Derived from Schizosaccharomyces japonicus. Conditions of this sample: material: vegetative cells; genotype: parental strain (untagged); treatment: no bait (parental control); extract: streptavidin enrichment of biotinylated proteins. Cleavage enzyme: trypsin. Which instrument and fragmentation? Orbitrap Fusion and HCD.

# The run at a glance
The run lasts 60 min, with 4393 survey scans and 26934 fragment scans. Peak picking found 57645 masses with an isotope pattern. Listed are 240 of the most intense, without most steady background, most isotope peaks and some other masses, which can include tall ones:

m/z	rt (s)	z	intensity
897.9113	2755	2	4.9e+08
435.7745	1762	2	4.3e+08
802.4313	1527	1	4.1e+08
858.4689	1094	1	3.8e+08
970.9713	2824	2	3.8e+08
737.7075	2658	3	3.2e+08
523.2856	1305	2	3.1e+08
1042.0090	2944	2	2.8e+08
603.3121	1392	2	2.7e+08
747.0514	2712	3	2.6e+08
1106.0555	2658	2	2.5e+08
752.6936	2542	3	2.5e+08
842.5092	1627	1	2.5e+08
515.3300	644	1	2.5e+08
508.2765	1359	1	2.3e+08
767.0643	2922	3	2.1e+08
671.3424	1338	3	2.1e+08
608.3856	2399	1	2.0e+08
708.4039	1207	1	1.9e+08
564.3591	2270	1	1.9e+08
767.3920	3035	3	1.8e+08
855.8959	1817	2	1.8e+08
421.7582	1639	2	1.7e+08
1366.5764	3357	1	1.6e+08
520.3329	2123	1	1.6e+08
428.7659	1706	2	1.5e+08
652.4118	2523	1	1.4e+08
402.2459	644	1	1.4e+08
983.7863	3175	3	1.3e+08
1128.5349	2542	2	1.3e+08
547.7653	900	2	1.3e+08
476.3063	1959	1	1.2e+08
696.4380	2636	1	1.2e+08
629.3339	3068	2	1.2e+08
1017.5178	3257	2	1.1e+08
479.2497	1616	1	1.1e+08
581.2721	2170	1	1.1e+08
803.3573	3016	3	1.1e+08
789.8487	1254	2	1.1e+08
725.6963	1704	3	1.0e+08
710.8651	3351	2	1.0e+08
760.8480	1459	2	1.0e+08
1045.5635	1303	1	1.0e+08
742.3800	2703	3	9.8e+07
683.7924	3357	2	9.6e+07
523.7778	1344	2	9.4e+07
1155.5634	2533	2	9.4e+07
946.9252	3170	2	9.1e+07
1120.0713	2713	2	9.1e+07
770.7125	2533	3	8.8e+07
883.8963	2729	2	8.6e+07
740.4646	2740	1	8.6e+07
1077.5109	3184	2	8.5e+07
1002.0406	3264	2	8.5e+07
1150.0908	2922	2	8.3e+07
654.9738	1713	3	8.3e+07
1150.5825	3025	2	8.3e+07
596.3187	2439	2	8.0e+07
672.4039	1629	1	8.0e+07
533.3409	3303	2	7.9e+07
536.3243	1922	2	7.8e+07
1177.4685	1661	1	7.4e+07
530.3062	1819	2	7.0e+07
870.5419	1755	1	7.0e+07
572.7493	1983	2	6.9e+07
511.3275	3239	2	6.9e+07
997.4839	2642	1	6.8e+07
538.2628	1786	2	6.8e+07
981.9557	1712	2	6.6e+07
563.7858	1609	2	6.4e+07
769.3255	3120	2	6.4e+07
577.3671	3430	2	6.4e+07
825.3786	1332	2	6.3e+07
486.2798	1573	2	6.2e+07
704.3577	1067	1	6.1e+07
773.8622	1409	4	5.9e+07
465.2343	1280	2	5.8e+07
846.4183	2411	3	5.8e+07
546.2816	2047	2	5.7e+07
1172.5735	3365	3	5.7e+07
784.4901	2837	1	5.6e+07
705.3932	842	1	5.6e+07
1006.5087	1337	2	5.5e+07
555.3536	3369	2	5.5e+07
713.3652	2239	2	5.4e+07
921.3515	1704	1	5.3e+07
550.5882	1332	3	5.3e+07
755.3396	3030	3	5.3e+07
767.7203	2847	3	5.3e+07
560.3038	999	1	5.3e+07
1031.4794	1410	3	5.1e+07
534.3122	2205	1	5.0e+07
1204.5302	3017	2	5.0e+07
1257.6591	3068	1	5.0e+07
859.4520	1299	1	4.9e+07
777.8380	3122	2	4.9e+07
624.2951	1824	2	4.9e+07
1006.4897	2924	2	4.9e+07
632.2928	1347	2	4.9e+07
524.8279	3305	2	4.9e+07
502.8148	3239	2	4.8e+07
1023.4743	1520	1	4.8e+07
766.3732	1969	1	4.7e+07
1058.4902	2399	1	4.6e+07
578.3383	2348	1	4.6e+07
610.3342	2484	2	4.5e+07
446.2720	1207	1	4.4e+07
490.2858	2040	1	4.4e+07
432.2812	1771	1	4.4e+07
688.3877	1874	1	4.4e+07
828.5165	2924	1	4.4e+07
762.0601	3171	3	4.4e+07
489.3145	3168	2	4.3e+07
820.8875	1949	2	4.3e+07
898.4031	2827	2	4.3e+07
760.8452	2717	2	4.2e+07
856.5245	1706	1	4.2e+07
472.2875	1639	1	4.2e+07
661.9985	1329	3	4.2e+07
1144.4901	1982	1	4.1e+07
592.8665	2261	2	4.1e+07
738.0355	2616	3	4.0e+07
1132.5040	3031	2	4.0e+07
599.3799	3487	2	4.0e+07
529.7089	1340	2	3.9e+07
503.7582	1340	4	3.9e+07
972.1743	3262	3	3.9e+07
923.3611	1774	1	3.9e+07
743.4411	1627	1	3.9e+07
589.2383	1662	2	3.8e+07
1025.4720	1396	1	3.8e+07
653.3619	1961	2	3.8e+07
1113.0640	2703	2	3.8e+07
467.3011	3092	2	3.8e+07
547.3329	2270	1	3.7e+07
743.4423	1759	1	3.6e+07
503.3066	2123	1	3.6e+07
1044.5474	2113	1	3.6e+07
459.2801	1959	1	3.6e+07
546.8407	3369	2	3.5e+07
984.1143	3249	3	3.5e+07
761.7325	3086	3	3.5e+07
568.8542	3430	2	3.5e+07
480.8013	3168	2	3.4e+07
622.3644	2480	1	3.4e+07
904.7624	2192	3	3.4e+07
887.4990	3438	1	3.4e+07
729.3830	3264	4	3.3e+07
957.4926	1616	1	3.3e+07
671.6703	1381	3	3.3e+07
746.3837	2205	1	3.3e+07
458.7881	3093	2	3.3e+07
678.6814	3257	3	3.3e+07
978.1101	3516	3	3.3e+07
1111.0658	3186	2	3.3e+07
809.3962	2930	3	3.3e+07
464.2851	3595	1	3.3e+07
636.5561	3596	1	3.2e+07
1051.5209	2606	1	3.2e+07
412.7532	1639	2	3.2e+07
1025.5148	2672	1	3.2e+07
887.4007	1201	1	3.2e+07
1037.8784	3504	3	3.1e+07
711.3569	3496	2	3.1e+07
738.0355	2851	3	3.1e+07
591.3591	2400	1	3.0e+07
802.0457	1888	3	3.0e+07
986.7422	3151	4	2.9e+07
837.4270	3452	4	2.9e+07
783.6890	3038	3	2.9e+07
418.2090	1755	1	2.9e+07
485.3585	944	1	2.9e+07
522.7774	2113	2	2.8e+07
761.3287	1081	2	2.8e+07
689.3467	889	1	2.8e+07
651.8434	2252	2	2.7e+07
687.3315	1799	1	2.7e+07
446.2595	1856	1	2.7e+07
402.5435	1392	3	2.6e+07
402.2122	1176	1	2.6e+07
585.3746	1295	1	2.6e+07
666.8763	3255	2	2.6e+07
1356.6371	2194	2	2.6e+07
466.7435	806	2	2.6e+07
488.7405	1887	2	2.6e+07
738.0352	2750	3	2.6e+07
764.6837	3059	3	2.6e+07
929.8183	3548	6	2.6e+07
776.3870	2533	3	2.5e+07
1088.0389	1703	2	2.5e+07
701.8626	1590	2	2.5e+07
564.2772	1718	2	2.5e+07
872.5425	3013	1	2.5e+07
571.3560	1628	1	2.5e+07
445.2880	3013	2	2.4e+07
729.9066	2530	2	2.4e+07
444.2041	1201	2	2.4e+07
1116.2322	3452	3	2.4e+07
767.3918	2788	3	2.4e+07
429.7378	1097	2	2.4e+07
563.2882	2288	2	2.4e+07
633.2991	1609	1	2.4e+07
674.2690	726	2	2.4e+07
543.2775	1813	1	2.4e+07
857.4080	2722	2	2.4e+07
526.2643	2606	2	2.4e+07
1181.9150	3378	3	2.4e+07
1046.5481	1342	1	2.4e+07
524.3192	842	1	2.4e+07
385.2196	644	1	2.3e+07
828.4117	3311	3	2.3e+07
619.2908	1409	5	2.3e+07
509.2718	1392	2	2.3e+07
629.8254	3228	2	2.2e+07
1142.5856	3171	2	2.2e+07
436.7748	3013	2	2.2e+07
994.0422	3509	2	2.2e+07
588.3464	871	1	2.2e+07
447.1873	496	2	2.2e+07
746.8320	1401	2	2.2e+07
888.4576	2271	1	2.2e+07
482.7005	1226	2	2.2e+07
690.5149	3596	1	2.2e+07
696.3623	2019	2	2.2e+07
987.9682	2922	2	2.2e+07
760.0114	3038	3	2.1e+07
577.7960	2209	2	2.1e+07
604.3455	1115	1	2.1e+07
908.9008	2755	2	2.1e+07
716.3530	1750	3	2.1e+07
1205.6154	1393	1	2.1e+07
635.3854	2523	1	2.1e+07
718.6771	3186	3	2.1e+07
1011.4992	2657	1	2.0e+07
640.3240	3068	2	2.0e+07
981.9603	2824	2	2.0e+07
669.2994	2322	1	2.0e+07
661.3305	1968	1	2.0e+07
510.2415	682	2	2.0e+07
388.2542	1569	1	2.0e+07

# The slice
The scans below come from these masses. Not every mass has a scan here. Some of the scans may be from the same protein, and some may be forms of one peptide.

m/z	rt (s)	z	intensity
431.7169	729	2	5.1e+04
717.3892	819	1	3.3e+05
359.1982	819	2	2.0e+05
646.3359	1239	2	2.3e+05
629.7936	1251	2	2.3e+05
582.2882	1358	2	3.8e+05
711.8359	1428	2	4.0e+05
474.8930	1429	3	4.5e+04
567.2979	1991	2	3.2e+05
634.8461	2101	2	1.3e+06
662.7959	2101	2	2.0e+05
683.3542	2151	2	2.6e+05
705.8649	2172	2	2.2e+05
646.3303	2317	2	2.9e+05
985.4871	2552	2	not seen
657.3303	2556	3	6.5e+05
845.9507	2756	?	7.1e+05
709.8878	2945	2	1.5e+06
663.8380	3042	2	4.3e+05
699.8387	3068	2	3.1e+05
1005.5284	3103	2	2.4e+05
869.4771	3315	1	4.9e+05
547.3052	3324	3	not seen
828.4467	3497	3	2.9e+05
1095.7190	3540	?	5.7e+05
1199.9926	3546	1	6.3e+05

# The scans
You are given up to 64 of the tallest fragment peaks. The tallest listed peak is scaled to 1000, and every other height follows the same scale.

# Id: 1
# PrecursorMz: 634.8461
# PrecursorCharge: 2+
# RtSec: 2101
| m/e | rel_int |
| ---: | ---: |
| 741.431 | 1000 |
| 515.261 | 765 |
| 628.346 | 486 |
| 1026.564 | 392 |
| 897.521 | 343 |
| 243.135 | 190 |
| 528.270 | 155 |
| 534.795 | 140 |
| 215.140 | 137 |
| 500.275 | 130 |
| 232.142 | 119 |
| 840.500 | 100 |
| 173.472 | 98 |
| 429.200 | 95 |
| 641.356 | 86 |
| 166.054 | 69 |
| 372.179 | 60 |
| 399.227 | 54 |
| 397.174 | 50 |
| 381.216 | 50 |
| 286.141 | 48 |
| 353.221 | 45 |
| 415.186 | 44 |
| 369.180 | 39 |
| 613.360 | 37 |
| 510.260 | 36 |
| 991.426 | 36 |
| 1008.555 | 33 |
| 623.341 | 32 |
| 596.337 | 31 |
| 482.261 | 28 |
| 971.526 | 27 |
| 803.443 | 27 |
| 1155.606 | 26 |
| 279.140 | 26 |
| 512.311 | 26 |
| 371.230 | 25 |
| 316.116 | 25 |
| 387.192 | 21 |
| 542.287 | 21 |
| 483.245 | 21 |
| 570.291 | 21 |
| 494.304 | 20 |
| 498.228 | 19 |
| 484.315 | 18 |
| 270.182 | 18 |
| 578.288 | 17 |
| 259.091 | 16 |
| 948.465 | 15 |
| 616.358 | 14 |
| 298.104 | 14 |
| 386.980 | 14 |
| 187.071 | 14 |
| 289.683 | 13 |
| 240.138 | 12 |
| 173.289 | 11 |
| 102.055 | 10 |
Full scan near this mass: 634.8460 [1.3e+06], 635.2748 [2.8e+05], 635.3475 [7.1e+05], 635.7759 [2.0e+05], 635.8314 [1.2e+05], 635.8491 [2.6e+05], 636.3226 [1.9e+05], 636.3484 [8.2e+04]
Best hit: LEEGVIIPADGR
Certainty: 99%
Other candidates: n/a
Source protein: Plasma membrane ATPase (SJAG_01129, B6JZT9)
Interpreted peaks:
m/z 102.055: imm E
m/z 187.071: internal EG
m/z 215.140: a2
m/z 232.142: y2
m/z 243.135: b2
m/z 270.182: internal GVI
m/z 286.141: internal EGV
m/z 298.104: internal EEG-H2O
m/z 316.116: internal EEG
m/z 372.179: b3
m/z 399.227: internal EGVI
m/z 415.186: internal EEGV
m/z 429.200: b4
m/z 500.275: a5
m/z 510.260: b5-H2O
m/z 515.261: y5
m/z 528.270: b5
m/z 613.360: a6
m/z 623.341: b6-H2O
m/z 628.346: y6
m/z 641.356: b6
m/z 741.431: y7
m/z 840.500: y8
m/z 897.521: y9
m/z 1008.555: y10-H2O
m/z 1026.564: y10
m/z 1155.606: y11

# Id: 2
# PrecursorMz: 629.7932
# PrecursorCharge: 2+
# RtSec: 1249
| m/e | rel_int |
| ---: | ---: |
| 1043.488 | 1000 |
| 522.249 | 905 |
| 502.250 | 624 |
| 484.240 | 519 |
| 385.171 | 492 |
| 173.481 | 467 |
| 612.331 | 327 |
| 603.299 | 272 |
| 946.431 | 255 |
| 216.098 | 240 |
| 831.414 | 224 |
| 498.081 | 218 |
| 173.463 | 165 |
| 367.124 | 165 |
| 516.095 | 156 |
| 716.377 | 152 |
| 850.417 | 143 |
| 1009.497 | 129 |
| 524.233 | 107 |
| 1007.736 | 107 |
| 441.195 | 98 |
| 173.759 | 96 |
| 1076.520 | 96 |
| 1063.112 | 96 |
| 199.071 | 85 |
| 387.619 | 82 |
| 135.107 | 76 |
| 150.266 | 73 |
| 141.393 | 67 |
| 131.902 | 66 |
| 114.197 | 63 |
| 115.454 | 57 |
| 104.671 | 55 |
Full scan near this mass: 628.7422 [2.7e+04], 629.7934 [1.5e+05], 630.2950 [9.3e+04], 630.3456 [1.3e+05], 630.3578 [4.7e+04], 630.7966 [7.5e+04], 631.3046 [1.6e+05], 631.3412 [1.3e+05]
Best hit: TNPDDLTPEEK
Certainty: 99%
Other candidates: n/a
Source protein: C-1-tetrahydrofolate synthase, cytoplasmic (thf1, B6K627)
Interpreted peaks:
m/z 199.071: b2-NH3
m/z 216.098: b2
m/z 441.195: internal PDDL
m/z 484.240: y4-H2O
m/z 502.250: y4
m/z 522.249: y9 2+
m/z 603.299: y5
m/z 716.377: y6
m/z 831.414: y7
m/z 946.431: y8
m/z 1043.488: y9

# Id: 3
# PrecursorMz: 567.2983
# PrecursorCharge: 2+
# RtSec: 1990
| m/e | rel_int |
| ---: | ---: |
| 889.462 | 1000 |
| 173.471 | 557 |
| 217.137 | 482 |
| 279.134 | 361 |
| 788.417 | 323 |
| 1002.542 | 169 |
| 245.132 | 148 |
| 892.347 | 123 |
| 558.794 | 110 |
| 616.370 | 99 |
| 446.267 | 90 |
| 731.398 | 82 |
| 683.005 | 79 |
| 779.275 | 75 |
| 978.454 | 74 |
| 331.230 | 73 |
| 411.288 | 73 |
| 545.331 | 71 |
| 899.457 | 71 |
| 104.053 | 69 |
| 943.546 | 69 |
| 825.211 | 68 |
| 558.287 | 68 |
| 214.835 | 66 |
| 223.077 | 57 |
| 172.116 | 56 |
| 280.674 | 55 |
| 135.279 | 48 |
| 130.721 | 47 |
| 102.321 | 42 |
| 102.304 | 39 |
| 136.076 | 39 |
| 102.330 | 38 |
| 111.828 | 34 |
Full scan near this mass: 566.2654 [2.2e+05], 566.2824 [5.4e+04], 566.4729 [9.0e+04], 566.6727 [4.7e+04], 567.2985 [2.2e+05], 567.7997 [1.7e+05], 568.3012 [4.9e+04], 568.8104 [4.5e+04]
Best hit: MLTGDAVDIAK
Certainty: 99%
Other candidates: n/a
Source protein: Plasma membrane ATPase (SJAG_01129, B6JZT9)
Interpreted peaks:
m/z 104.053: imm M
m/z 217.137: a2
m/z 245.132: b2
m/z 331.230: y3
m/z 446.267: y4
m/z 545.331: y5
m/z 558.287: p-H2O 2+
m/z 558.794: p-NH3 2+
m/z 616.370: y6
m/z 731.398: y7
m/z 788.417: y8
m/z 889.462: y9
m/z 1002.542: y10

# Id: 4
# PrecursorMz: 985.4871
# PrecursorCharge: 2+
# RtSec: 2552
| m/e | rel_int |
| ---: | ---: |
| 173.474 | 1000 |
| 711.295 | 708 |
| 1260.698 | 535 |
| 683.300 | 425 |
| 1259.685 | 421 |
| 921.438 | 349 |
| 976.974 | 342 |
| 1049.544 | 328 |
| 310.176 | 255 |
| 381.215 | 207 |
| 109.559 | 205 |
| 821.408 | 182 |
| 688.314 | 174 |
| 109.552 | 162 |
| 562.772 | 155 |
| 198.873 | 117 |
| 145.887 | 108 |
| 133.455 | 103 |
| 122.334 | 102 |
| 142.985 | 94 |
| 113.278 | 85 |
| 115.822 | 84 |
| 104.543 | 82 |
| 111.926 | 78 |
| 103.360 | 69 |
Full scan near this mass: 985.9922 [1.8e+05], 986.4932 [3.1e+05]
Best hit: TVEEDHPIPEEVLTAYK
Certainty: 90%
Other candidates: n/a
Source protein: Plasma membrane ATPase (SJAG_01129, B6JZT9)
Interpreted peaks:
m/z 310.176: y2
m/z 381.215: y3
m/z 683.300: a6
m/z 688.314: b12 2+
m/z 711.295: b6
m/z 921.438: b8
m/z 976.974: p-NH3 2+
m/z 1049.544: y9
m/z 1259.685: y11
m/z 1260.698: y11 M+1

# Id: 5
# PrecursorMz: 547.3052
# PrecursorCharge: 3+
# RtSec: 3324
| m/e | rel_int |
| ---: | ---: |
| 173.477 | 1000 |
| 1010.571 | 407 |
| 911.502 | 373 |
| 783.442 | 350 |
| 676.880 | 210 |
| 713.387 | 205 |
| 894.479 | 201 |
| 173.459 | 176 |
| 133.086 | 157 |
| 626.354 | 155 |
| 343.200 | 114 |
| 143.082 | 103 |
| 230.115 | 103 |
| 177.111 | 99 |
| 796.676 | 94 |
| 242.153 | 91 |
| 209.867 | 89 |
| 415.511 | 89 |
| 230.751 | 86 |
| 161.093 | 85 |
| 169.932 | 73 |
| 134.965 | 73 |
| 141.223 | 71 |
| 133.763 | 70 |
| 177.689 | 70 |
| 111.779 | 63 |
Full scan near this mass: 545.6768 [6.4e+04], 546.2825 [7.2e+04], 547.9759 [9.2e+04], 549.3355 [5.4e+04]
Best hit: STVTAGLVQALSHLDK
Certainty: 90%
Other candidates: n/a
Source protein: C-1-tetrahydrofolate synthase, cytoplasmic (thf1, B6K627)
Interpreted peaks:
m/z 161.093: a2
m/z 230.115: internal TAG
m/z 242.153: internal AGL
m/z 343.200: internal TAGL
m/z 676.880: y13 2+
m/z 783.442: y7
m/z 894.479: y8-NH3
m/z 911.502: y8
m/z 1010.571: y9

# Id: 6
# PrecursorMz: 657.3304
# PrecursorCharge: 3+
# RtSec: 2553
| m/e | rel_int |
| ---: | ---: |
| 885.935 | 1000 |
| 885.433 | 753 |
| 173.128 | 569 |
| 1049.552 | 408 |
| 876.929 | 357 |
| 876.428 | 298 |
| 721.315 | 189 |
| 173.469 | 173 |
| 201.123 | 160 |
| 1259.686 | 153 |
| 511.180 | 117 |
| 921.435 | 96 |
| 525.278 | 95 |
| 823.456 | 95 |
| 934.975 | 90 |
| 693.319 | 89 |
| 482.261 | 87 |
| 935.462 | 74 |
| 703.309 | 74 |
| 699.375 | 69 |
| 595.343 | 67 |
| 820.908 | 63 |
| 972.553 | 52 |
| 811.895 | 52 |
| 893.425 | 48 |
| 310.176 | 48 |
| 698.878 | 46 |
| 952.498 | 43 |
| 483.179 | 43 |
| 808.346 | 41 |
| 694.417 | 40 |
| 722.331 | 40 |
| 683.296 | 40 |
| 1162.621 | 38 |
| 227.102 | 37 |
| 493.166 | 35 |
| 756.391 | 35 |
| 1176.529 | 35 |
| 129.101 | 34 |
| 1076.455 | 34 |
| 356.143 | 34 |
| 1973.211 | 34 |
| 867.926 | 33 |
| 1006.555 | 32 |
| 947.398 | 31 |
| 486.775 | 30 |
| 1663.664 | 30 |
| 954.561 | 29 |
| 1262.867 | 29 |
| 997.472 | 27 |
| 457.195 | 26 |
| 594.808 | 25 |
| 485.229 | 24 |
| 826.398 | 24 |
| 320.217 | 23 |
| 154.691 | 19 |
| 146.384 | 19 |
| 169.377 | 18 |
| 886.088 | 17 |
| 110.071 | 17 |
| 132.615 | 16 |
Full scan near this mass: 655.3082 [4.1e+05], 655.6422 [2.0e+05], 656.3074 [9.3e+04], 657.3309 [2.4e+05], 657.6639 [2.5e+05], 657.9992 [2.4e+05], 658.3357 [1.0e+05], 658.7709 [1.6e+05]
Same neutral mass as scan 4, at another charge and at about the same time. The peaks in common include scan 4's b8, y2, y9 and y11.
Best hit: TVEEDHPIPEEVLTAYK
Certainty: 99%
Other candidates: n/a
Source protein: Plasma membrane ATPase (SJAG_01129, B6JZT9)
Interpreted peaks:
m/z 110.071: imm H
m/z 129.101: y1-H2O
m/z 173.128: a2
m/z 201.123: b2
m/z 227.102: internal PE
m/z 310.176: y2
m/z 356.143: internal PEE
m/z 482.261: y4
m/z 511.180: internal EEDH
m/z 525.278: y9 2+
m/z 595.343: y5
m/z 694.417: y6
m/z 698.878: y12 2+
m/z 699.375: y12 2+ M+1
m/z 756.391: y13 2+
m/z 808.346: b7
m/z 820.908: y14 2+
m/z 823.456: y7
m/z 876.428: y15-H2O 2+
m/z 876.929: y15-NH3 2+
m/z 885.433: y15 2+
m/z 885.935: y15 2+ M+1
m/z 921.435: b8
m/z 934.975: y16 2+
m/z 935.462: y8-NH3
m/z 952.498: y8
m/z 1049.552: y9
m/z 1162.621: y10
m/z 1259.686: y11

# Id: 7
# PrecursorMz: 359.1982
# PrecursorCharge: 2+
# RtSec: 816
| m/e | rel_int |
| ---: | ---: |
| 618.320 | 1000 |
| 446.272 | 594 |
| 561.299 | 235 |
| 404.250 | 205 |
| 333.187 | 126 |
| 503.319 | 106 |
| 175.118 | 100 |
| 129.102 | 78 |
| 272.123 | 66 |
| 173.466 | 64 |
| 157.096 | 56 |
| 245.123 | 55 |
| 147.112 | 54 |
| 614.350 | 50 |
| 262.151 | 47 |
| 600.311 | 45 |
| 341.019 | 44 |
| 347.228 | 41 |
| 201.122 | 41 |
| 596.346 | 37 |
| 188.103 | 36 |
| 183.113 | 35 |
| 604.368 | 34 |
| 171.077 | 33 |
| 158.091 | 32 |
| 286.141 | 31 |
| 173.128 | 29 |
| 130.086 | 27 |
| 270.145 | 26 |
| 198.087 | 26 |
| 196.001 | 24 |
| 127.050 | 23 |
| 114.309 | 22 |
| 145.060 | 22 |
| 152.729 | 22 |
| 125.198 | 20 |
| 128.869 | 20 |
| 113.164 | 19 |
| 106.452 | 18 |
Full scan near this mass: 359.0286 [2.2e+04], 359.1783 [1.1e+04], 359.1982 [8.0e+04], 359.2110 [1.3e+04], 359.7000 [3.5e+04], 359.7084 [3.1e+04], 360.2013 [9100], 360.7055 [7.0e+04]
Best hit: VGDLASR
Certainty: 99%
Other candidates: n/a
Source protein: Plasma membrane ATPase (SJAG_01129, B6JZT9)
Interpreted peaks:
m/z 129.102: a2
m/z 157.096: b2
m/z 158.091: y1-NH3
m/z 175.118: y1
m/z 245.123: y2-NH3
m/z 262.151: y2
m/z 272.123: b3
m/z 286.141: internal GDL
m/z 333.187: y3
m/z 446.272: y4
m/z 561.299: y5
m/z 600.311: y6-H2O
m/z 618.320: y6

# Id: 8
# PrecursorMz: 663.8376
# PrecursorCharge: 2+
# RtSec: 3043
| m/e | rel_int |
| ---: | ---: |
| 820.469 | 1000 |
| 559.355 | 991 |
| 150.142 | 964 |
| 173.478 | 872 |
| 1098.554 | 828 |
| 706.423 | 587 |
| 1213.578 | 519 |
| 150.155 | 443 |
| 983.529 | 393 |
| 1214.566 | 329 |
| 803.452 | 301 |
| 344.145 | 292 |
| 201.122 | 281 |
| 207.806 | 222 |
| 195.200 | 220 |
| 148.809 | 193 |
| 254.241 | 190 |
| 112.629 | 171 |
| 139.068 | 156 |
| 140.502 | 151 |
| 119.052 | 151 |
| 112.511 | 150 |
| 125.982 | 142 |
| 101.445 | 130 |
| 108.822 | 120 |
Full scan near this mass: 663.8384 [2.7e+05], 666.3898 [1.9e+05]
Best hit: IDDYNFGTLLR
Certainty: 99%
Other candidates: n/a
Source protein: Protein PBDC1 homolog (SJAG_02030, B6JZJ0)
Interpreted peaks:
m/z 201.122: a2
m/z 344.145: b3
m/z 559.355: y5
m/z 706.423: y6
m/z 820.469: y7
m/z 983.529: y8
m/z 1098.554: y9
m/z 1213.578: y10

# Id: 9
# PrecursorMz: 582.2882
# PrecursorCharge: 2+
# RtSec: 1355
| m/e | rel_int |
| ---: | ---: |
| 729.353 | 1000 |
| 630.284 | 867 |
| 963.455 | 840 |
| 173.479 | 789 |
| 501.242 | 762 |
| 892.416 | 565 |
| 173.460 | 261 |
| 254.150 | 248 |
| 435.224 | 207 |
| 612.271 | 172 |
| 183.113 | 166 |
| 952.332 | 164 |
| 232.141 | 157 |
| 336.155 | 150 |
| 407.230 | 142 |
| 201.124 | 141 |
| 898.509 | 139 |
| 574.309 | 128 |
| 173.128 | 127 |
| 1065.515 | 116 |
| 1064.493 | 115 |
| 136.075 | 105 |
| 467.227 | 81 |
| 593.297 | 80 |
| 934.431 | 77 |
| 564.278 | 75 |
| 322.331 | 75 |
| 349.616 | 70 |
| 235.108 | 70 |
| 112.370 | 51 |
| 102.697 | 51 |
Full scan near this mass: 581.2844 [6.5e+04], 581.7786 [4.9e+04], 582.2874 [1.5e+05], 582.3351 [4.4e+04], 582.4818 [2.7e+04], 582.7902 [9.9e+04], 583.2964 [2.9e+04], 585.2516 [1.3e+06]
Best hit: VTAYVEGPDGR
Certainty: 99%
Other candidates: n/a
Source protein: Plasma membrane ATPase (SJAG_01129, B6JZT9)
Interpreted peaks:
m/z 136.075: imm Y
m/z 173.128: a2
m/z 183.113: b2-H2O
m/z 201.124: b2
m/z 232.141: y2
m/z 235.108: internal AY
m/z 254.150: b3-H2O
m/z 336.155: internal TAY
m/z 407.230: a4
m/z 435.224: b4
m/z 501.242: y5
m/z 612.271: y6-H2O
m/z 630.284: y6
m/z 729.353: y7
m/z 892.416: y8
m/z 963.455: y9
m/z 1064.493: y10

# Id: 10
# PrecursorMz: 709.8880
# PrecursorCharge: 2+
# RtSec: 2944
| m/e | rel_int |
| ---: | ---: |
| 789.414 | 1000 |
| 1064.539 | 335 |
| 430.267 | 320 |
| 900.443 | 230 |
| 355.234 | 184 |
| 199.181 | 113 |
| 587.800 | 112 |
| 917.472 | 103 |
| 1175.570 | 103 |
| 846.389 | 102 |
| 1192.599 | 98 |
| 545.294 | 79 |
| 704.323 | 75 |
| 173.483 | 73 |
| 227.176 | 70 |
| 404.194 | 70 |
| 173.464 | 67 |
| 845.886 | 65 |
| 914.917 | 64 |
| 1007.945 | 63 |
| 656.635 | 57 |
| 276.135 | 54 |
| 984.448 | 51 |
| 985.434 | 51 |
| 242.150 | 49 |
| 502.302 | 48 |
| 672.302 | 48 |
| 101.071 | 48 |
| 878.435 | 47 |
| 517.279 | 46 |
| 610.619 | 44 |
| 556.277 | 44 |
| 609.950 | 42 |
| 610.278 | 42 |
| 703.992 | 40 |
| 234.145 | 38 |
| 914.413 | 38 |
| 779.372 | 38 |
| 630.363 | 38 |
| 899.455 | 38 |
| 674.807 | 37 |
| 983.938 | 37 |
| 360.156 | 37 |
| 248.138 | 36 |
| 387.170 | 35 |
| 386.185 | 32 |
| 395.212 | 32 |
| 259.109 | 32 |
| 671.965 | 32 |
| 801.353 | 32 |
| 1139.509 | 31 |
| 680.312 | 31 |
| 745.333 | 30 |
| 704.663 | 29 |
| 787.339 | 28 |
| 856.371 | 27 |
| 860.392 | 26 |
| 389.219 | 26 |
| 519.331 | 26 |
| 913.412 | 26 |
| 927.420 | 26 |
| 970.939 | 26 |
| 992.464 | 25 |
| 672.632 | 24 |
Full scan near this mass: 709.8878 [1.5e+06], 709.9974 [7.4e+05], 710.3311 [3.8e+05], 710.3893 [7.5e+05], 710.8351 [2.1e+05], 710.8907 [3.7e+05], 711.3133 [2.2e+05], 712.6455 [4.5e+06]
Best hit: IIQFQPFDPVSK
Certainty: 99%
Other candidates: n/a
Source protein: Plasma membrane ATPase (SJAG_01129, B6JZT9)
Interpreted peaks:
m/z 101.071: imm Q
m/z 199.181: a2
m/z 227.176: b2
m/z 234.145: y2
m/z 242.150: internal IQ
m/z 248.138: internal QF-CO
m/z 276.135: internal QF
m/z 355.234: b3
m/z 360.156: internal PFD
m/z 389.219: internal IQF
m/z 395.212: y7 2+
m/z 404.194: internal QFQ
m/z 430.267: y4
m/z 502.302: b4
m/z 517.279: internal IQFQ
m/z 545.294: y5
m/z 556.277: internal PFDPV
m/z 587.800: y10-H2O 2+
m/z 630.363: b5
m/z 789.414: y7
m/z 899.455: y8-H2O
m/z 900.443: y8-NH3
m/z 917.472: y8
m/z 1064.539: y9
m/z 1175.570: y10-NH3
m/z 1192.599: y10

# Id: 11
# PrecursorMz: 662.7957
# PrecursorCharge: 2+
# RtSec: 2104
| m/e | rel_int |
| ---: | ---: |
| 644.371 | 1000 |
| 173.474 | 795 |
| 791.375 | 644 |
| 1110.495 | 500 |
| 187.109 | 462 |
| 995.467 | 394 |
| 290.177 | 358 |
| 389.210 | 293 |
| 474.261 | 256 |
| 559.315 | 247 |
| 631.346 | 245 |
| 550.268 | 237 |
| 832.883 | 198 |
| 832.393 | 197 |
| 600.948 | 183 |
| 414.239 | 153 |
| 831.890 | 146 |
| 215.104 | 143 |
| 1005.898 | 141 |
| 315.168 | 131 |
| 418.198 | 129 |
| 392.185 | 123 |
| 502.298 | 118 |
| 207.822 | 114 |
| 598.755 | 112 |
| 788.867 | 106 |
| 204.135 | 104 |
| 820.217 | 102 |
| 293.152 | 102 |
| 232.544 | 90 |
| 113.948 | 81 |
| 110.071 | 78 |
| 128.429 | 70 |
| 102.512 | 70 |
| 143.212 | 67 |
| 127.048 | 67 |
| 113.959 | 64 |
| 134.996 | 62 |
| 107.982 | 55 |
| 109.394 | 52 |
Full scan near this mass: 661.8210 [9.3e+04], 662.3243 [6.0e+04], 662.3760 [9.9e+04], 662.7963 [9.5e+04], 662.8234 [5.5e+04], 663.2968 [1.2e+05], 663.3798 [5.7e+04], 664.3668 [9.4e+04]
Best hit: DVDGFC(cam)EANLGK
Certainty: 99%
Other candidates: n/a
Source protein: C-1-tetrahydrofolate synthase, cytoplasmic (thf1, B6K627)
Interpreted peaks:
m/z 187.109: a2
m/z 204.135: y2
m/z 215.104: b2
m/z 414.239: y4-NH3
m/z 502.298: y5
m/z 631.346: y6
m/z 791.375: y7
m/z 995.467: y9
m/z 1110.495: y10

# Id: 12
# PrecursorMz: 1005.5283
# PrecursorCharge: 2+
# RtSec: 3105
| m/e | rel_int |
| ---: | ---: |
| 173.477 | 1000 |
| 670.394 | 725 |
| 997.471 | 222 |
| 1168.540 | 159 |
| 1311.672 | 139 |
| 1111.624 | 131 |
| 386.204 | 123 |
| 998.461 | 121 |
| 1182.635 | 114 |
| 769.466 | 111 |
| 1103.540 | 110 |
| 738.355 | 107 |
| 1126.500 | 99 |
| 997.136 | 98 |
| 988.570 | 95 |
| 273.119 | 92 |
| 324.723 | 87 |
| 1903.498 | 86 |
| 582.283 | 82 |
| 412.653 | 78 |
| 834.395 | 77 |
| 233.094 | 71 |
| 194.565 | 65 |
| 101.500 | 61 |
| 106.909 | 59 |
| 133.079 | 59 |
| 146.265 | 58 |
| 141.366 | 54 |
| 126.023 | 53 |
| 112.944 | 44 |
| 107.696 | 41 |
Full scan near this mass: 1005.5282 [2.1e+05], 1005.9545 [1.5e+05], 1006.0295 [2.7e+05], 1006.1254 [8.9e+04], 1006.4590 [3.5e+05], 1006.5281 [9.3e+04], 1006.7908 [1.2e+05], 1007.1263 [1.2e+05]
Best hit: SGQLVDVEANEVVPGDILR
Certainty: 90%
Other candidates: n/a
Source protein: a variant or close relative of Plasma membrane ATPase (SJAG_01129, B6JZT9)
Interpreted peaks:
m/z 273.119: b3
m/z 386.204: b4
m/z 582.283: b6-H2O
m/z 670.394: y6
m/z 769.466: y7
m/z 1111.624: y10
m/z 1182.635: y11
m/z 1311.672: y12

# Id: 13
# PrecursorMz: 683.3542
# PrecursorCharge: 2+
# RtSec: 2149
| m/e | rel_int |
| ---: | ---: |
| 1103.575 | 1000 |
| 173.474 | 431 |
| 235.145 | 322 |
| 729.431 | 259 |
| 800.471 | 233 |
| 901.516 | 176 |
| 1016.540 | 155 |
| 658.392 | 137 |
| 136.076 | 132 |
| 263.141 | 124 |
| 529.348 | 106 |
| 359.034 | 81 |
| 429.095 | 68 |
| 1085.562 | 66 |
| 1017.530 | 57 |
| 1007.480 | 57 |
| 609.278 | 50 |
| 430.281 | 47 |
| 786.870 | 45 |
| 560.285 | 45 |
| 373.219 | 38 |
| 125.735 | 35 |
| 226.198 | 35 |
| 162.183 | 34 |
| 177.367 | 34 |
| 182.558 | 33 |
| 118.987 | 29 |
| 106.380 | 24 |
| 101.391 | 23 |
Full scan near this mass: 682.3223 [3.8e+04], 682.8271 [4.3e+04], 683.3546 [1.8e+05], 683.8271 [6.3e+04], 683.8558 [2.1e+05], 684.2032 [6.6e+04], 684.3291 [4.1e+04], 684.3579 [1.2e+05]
Best hit: YVSDTAAEVAAIR
Certainty: 99%
Other candidates: n/a
Source protein: C-1-tetrahydrofolate synthase, cytoplasmic (thf1, B6K627)
Interpreted peaks:
m/z 136.076: imm Y
m/z 235.145: a2
m/z 263.141: b2
m/z 430.281: y4
m/z 529.348: y5
m/z 658.392: y6
m/z 729.431: y7
m/z 800.471: y8
m/z 901.516: y9
m/z 1007.480: b10
m/z 1016.540: y10
m/z 1085.562: y11-H2O
m/z 1103.575: y11

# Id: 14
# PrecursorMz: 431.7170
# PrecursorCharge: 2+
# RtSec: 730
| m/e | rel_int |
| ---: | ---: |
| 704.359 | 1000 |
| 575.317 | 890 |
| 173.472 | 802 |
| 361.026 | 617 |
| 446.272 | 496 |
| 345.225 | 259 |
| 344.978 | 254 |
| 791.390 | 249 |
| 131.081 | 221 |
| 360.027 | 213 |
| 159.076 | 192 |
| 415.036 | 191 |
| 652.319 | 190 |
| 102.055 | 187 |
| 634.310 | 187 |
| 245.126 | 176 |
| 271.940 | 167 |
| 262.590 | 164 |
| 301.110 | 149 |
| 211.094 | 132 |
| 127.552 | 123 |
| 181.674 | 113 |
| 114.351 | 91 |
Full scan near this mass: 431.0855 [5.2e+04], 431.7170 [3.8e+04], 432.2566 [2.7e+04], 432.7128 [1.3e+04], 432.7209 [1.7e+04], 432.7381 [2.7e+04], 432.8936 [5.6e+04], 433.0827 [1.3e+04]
Best hit: ASEETGIR
Certainty: 99%
Other candidates: n/a
Source protein: C-1-tetrahydrofolate synthase, cytoplasmic (thf1, B6K627)
Interpreted peaks:
m/z 102.055: imm E
m/z 131.081: a2
m/z 159.076: b2
m/z 345.225: y3
m/z 446.272: y4
m/z 575.317: y5
m/z 704.359: y6
m/z 791.390: y7

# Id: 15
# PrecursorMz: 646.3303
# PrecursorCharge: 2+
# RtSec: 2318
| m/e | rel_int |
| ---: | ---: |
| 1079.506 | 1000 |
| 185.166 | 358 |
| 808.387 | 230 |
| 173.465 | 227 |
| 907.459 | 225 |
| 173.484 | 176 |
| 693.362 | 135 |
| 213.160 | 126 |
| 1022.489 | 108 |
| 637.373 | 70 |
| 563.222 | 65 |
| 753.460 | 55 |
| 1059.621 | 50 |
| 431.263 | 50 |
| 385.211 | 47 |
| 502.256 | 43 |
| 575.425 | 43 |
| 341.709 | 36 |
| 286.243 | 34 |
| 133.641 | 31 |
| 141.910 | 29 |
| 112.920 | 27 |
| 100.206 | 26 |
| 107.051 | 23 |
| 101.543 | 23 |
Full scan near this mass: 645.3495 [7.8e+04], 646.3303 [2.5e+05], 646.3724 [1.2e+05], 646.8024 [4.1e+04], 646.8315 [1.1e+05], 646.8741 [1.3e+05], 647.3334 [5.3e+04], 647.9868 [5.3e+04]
Best hit: LVGDVDFDNAVK
Certainty: 99%
Other candidates: n/a
Source protein: C-1-tetrahydrofolate synthase, cytoplasmic (thf1, B6K627)
Interpreted peaks:
m/z 185.166: a2
m/z 213.160: b2
m/z 385.211: b4
m/z 431.263: y4
m/z 693.362: y6
m/z 808.387: y7
m/z 907.459: y8
m/z 1022.489: y9
m/z 1079.506: y10

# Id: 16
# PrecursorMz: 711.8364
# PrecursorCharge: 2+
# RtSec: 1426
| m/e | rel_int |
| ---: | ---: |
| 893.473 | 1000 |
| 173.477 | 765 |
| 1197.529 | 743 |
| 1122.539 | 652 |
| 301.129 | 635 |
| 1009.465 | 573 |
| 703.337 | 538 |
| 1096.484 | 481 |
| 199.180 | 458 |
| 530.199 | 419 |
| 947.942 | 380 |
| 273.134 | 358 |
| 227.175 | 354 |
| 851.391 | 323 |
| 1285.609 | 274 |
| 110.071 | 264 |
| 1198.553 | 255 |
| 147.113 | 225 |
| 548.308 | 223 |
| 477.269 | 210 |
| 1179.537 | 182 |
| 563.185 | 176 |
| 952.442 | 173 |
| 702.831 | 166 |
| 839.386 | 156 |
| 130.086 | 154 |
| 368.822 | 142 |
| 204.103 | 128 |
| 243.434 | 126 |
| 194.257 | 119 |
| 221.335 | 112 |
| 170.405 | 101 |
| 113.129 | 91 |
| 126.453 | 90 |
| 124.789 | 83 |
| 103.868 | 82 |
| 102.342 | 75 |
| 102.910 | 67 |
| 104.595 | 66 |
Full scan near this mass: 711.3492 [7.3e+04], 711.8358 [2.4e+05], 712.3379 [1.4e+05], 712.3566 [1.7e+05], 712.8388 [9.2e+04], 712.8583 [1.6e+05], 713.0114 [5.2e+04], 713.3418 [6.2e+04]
Best hit: HYNDPTFASSGVK
Certainty: 99%
Other candidates: n/a
Source protein: Plasma membrane ATPase (SJAG_01129, B6JZT9)
Interpreted peaks:
m/z 110.071: imm H
m/z 130.086: y1-NH3
m/z 147.113: y1
m/z 273.134: a2
m/z 301.129: b2
m/z 477.269: y5
m/z 530.199: b4
m/z 548.308: y6
m/z 702.831: p-H2O 2+
m/z 893.473: y9
m/z 1122.539: y11
m/z 1285.609: y12

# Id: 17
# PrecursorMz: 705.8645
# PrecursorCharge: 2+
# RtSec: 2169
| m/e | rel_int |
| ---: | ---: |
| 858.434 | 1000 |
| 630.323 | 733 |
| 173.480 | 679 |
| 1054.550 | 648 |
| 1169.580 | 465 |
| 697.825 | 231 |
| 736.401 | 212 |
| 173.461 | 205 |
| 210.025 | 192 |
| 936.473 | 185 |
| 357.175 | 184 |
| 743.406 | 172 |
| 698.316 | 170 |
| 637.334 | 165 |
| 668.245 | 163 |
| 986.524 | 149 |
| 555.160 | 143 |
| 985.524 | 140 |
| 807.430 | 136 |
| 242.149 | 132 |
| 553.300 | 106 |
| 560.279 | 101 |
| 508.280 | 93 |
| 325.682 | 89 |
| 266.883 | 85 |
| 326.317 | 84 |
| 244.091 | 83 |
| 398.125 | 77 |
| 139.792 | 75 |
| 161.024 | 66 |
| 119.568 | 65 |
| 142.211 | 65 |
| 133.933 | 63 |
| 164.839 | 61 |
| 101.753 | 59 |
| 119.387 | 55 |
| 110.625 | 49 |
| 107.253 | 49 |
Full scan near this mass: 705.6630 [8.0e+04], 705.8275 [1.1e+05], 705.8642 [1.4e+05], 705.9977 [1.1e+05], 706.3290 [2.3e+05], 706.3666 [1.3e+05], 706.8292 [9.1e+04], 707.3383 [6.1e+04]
Best hit: LQDPVPSDIEAAR
Certainty: 90%
Other candidates: n/a
Source protein: C-1-tetrahydrofolate synthase, cytoplasmic (thf1, B6K627)
Interpreted peaks:
m/z 242.149: b2
m/z 357.175: b3
m/z 553.300: b5
m/z 858.434: y8
m/z 1054.550: y10
m/z 1169.580: y11
Probably mixed in: LDSC(cam)EAVEYVAR, 2+, precursor 706.33. Ions: y5 637.334, y6 736.401, y7 807.430, y8 936.473

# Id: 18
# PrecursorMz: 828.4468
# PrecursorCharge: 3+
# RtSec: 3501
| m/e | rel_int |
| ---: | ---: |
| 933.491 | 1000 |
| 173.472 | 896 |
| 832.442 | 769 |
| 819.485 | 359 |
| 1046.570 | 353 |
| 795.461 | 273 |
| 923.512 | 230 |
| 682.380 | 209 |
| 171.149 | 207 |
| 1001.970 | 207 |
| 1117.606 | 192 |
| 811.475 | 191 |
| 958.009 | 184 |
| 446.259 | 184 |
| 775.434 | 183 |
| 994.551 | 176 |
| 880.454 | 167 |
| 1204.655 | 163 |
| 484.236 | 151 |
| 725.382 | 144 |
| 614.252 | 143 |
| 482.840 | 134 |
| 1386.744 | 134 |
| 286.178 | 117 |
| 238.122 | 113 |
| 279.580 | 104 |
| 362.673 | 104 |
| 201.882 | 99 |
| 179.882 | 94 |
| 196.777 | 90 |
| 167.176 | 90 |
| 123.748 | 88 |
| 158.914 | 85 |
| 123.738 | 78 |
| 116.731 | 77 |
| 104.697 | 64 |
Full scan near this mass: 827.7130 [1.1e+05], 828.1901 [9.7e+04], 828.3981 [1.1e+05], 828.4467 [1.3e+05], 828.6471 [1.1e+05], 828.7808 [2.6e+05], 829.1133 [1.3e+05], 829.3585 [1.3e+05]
Best hit: VVSPDALIQIDQSAITGESLAVEK
Certainty: 99%
Other candidates: n/a
Source protein: Plasma membrane ATPase (SJAG_01129, B6JZT9)
Interpreted peaks:
m/z 171.149: a2
m/z 286.178: b3
m/z 446.259: y4
m/z 682.380: b7
m/z 775.434: y7
m/z 795.461: b8
m/z 832.442: y8
m/z 923.512: b9
m/z 933.491: y9
m/z 958.009: y18 2+
m/z 1046.570: y10
m/z 1117.606: y11
m/z 1204.655: y12

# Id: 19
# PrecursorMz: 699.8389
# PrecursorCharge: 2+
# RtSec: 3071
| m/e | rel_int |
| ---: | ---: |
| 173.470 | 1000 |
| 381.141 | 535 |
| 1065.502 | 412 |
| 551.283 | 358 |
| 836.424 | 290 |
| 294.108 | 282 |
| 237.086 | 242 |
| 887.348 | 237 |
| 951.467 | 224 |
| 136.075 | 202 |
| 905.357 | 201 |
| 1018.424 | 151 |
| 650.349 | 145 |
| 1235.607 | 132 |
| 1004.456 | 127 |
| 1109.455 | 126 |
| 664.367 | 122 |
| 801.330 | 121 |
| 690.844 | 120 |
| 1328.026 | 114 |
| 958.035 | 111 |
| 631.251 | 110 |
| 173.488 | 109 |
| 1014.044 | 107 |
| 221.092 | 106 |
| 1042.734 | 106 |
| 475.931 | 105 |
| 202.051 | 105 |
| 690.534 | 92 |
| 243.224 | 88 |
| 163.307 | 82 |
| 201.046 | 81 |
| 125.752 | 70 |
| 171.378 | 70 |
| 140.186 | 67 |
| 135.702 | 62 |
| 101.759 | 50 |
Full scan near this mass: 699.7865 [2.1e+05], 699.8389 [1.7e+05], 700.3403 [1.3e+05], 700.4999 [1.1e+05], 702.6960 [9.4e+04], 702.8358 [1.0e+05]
Best hit: YGLNDWVFEQK
Certainty: 99%
Other candidates: n/a
Source protein: Protein PBDC1 homolog (SJAG_02030, B6JZJ0)
Interpreted peaks:
m/z 136.075: imm Y
m/z 221.092: b2
m/z 551.283: y4
m/z 650.349: y5
m/z 836.424: y6
m/z 1065.502: y8
m/z 1235.607: y10

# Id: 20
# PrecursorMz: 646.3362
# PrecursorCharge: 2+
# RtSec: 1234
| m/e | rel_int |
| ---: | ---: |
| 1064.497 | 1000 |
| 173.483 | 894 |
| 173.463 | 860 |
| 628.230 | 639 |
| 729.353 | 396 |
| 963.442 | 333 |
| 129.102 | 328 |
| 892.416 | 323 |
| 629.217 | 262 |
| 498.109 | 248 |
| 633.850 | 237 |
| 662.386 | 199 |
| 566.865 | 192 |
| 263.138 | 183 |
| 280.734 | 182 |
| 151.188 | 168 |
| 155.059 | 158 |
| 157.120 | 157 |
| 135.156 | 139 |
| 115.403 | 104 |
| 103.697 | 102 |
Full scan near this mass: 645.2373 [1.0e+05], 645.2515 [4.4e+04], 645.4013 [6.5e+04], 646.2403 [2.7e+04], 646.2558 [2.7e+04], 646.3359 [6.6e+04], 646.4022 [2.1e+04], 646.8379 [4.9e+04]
Against scan 9, this peptide measures about 128.10 Da heavier. Recurring here: scan 9's y7, y8, y9 and y10.
Best hit: KVTAYVEGPDGR
Certainty: 90%
Other candidates: n/a
Source protein: Plasma membrane ATPase (SJAG_01129, B6JZT9)
Interpreted peaks:
m/z 662.386: b6
m/z 729.353: y7
m/z 892.416: y8
m/z 963.442: y9
m/z 1064.497: y10

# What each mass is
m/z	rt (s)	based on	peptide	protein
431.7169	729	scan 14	ASEETGIR	thf1
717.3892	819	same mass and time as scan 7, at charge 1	VGDLASR	Plasma membrane ATPase (B6JZT9)
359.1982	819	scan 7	VGDLASR	Plasma membrane ATPase (B6JZT9)
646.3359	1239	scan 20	KVTAYVEGPDGR	Plasma membrane ATPase (B6JZT9)
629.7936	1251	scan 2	TNPDDLTPEEK	thf1
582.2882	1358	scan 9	VTAYVEGPDGR	Plasma membrane ATPase (B6JZT9)
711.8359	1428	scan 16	HYNDPTFASSGVK	Plasma membrane ATPase (B6JZT9)
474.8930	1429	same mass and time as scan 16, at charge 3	HYNDPTFASSGVK	Plasma membrane ATPase (B6JZT9)
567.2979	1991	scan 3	MLTGDAVDIAK	Plasma membrane ATPase (B6JZT9)
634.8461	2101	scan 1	LEEGVIIPADGR	Plasma membrane ATPase (B6JZT9)
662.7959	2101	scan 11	DVDGFC(cam)EANLGK	thf1
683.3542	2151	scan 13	YVSDTAAEVAAIR	thf1
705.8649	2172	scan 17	LQDPVPSDIEAAR	thf1
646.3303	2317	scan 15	LVGDVDFDNAVK	thf1
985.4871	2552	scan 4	TVEEDHPIPEEVLTAYK	Plasma membrane ATPase (B6JZT9)
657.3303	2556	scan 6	TVEEDHPIPEEVLTAYK	Plasma membrane ATPase (B6JZT9)
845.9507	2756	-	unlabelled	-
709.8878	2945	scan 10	IIQFQPFDPVSK	Plasma membrane ATPase (B6JZT9)
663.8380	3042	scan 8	IDDYNFGTLLR	Protein PBDC1 homolog (B6JZJ0)
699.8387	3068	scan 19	YGLNDWVFEQK	Protein PBDC1 homolog (B6JZJ0)
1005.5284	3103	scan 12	SGQLVDVEANEVVPGDILR	a variant or close relative of Plasma membrane ATPase (B6JZT9)
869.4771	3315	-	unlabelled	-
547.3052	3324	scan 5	STVTAGLVQALSHLDK	thf1
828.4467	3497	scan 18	VVSPDALIQIDQSAITGESLAVEK	Plasma membrane ATPase (B6JZT9)
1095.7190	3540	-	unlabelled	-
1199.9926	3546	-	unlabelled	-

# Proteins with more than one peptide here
- Scans 1, 3, 4, 6, 7, 9, 10, 12, 16, 18 and 20: 10 peptides of Plasma membrane ATPase (SJAG_01129, B6JZT9) or of its close relatives.
- Scans 2, 5, 11, 13, 14, 15 and 17: 7 peptides of C-1-tetrahydrofolate synthase, cytoplasmic (thf1, B6K627). These scans cover residues 57-64, 119-130, 248-259, 306-318, 381-396, 498-508 and 761-773 of its 937 residues.
- Scans 8 and 19: 2 peptides of Protein PBDC1 homolog (SJAG_02030, B6JZJ0). These scans cover residues 97-107 and 137-147 of its 147 residues.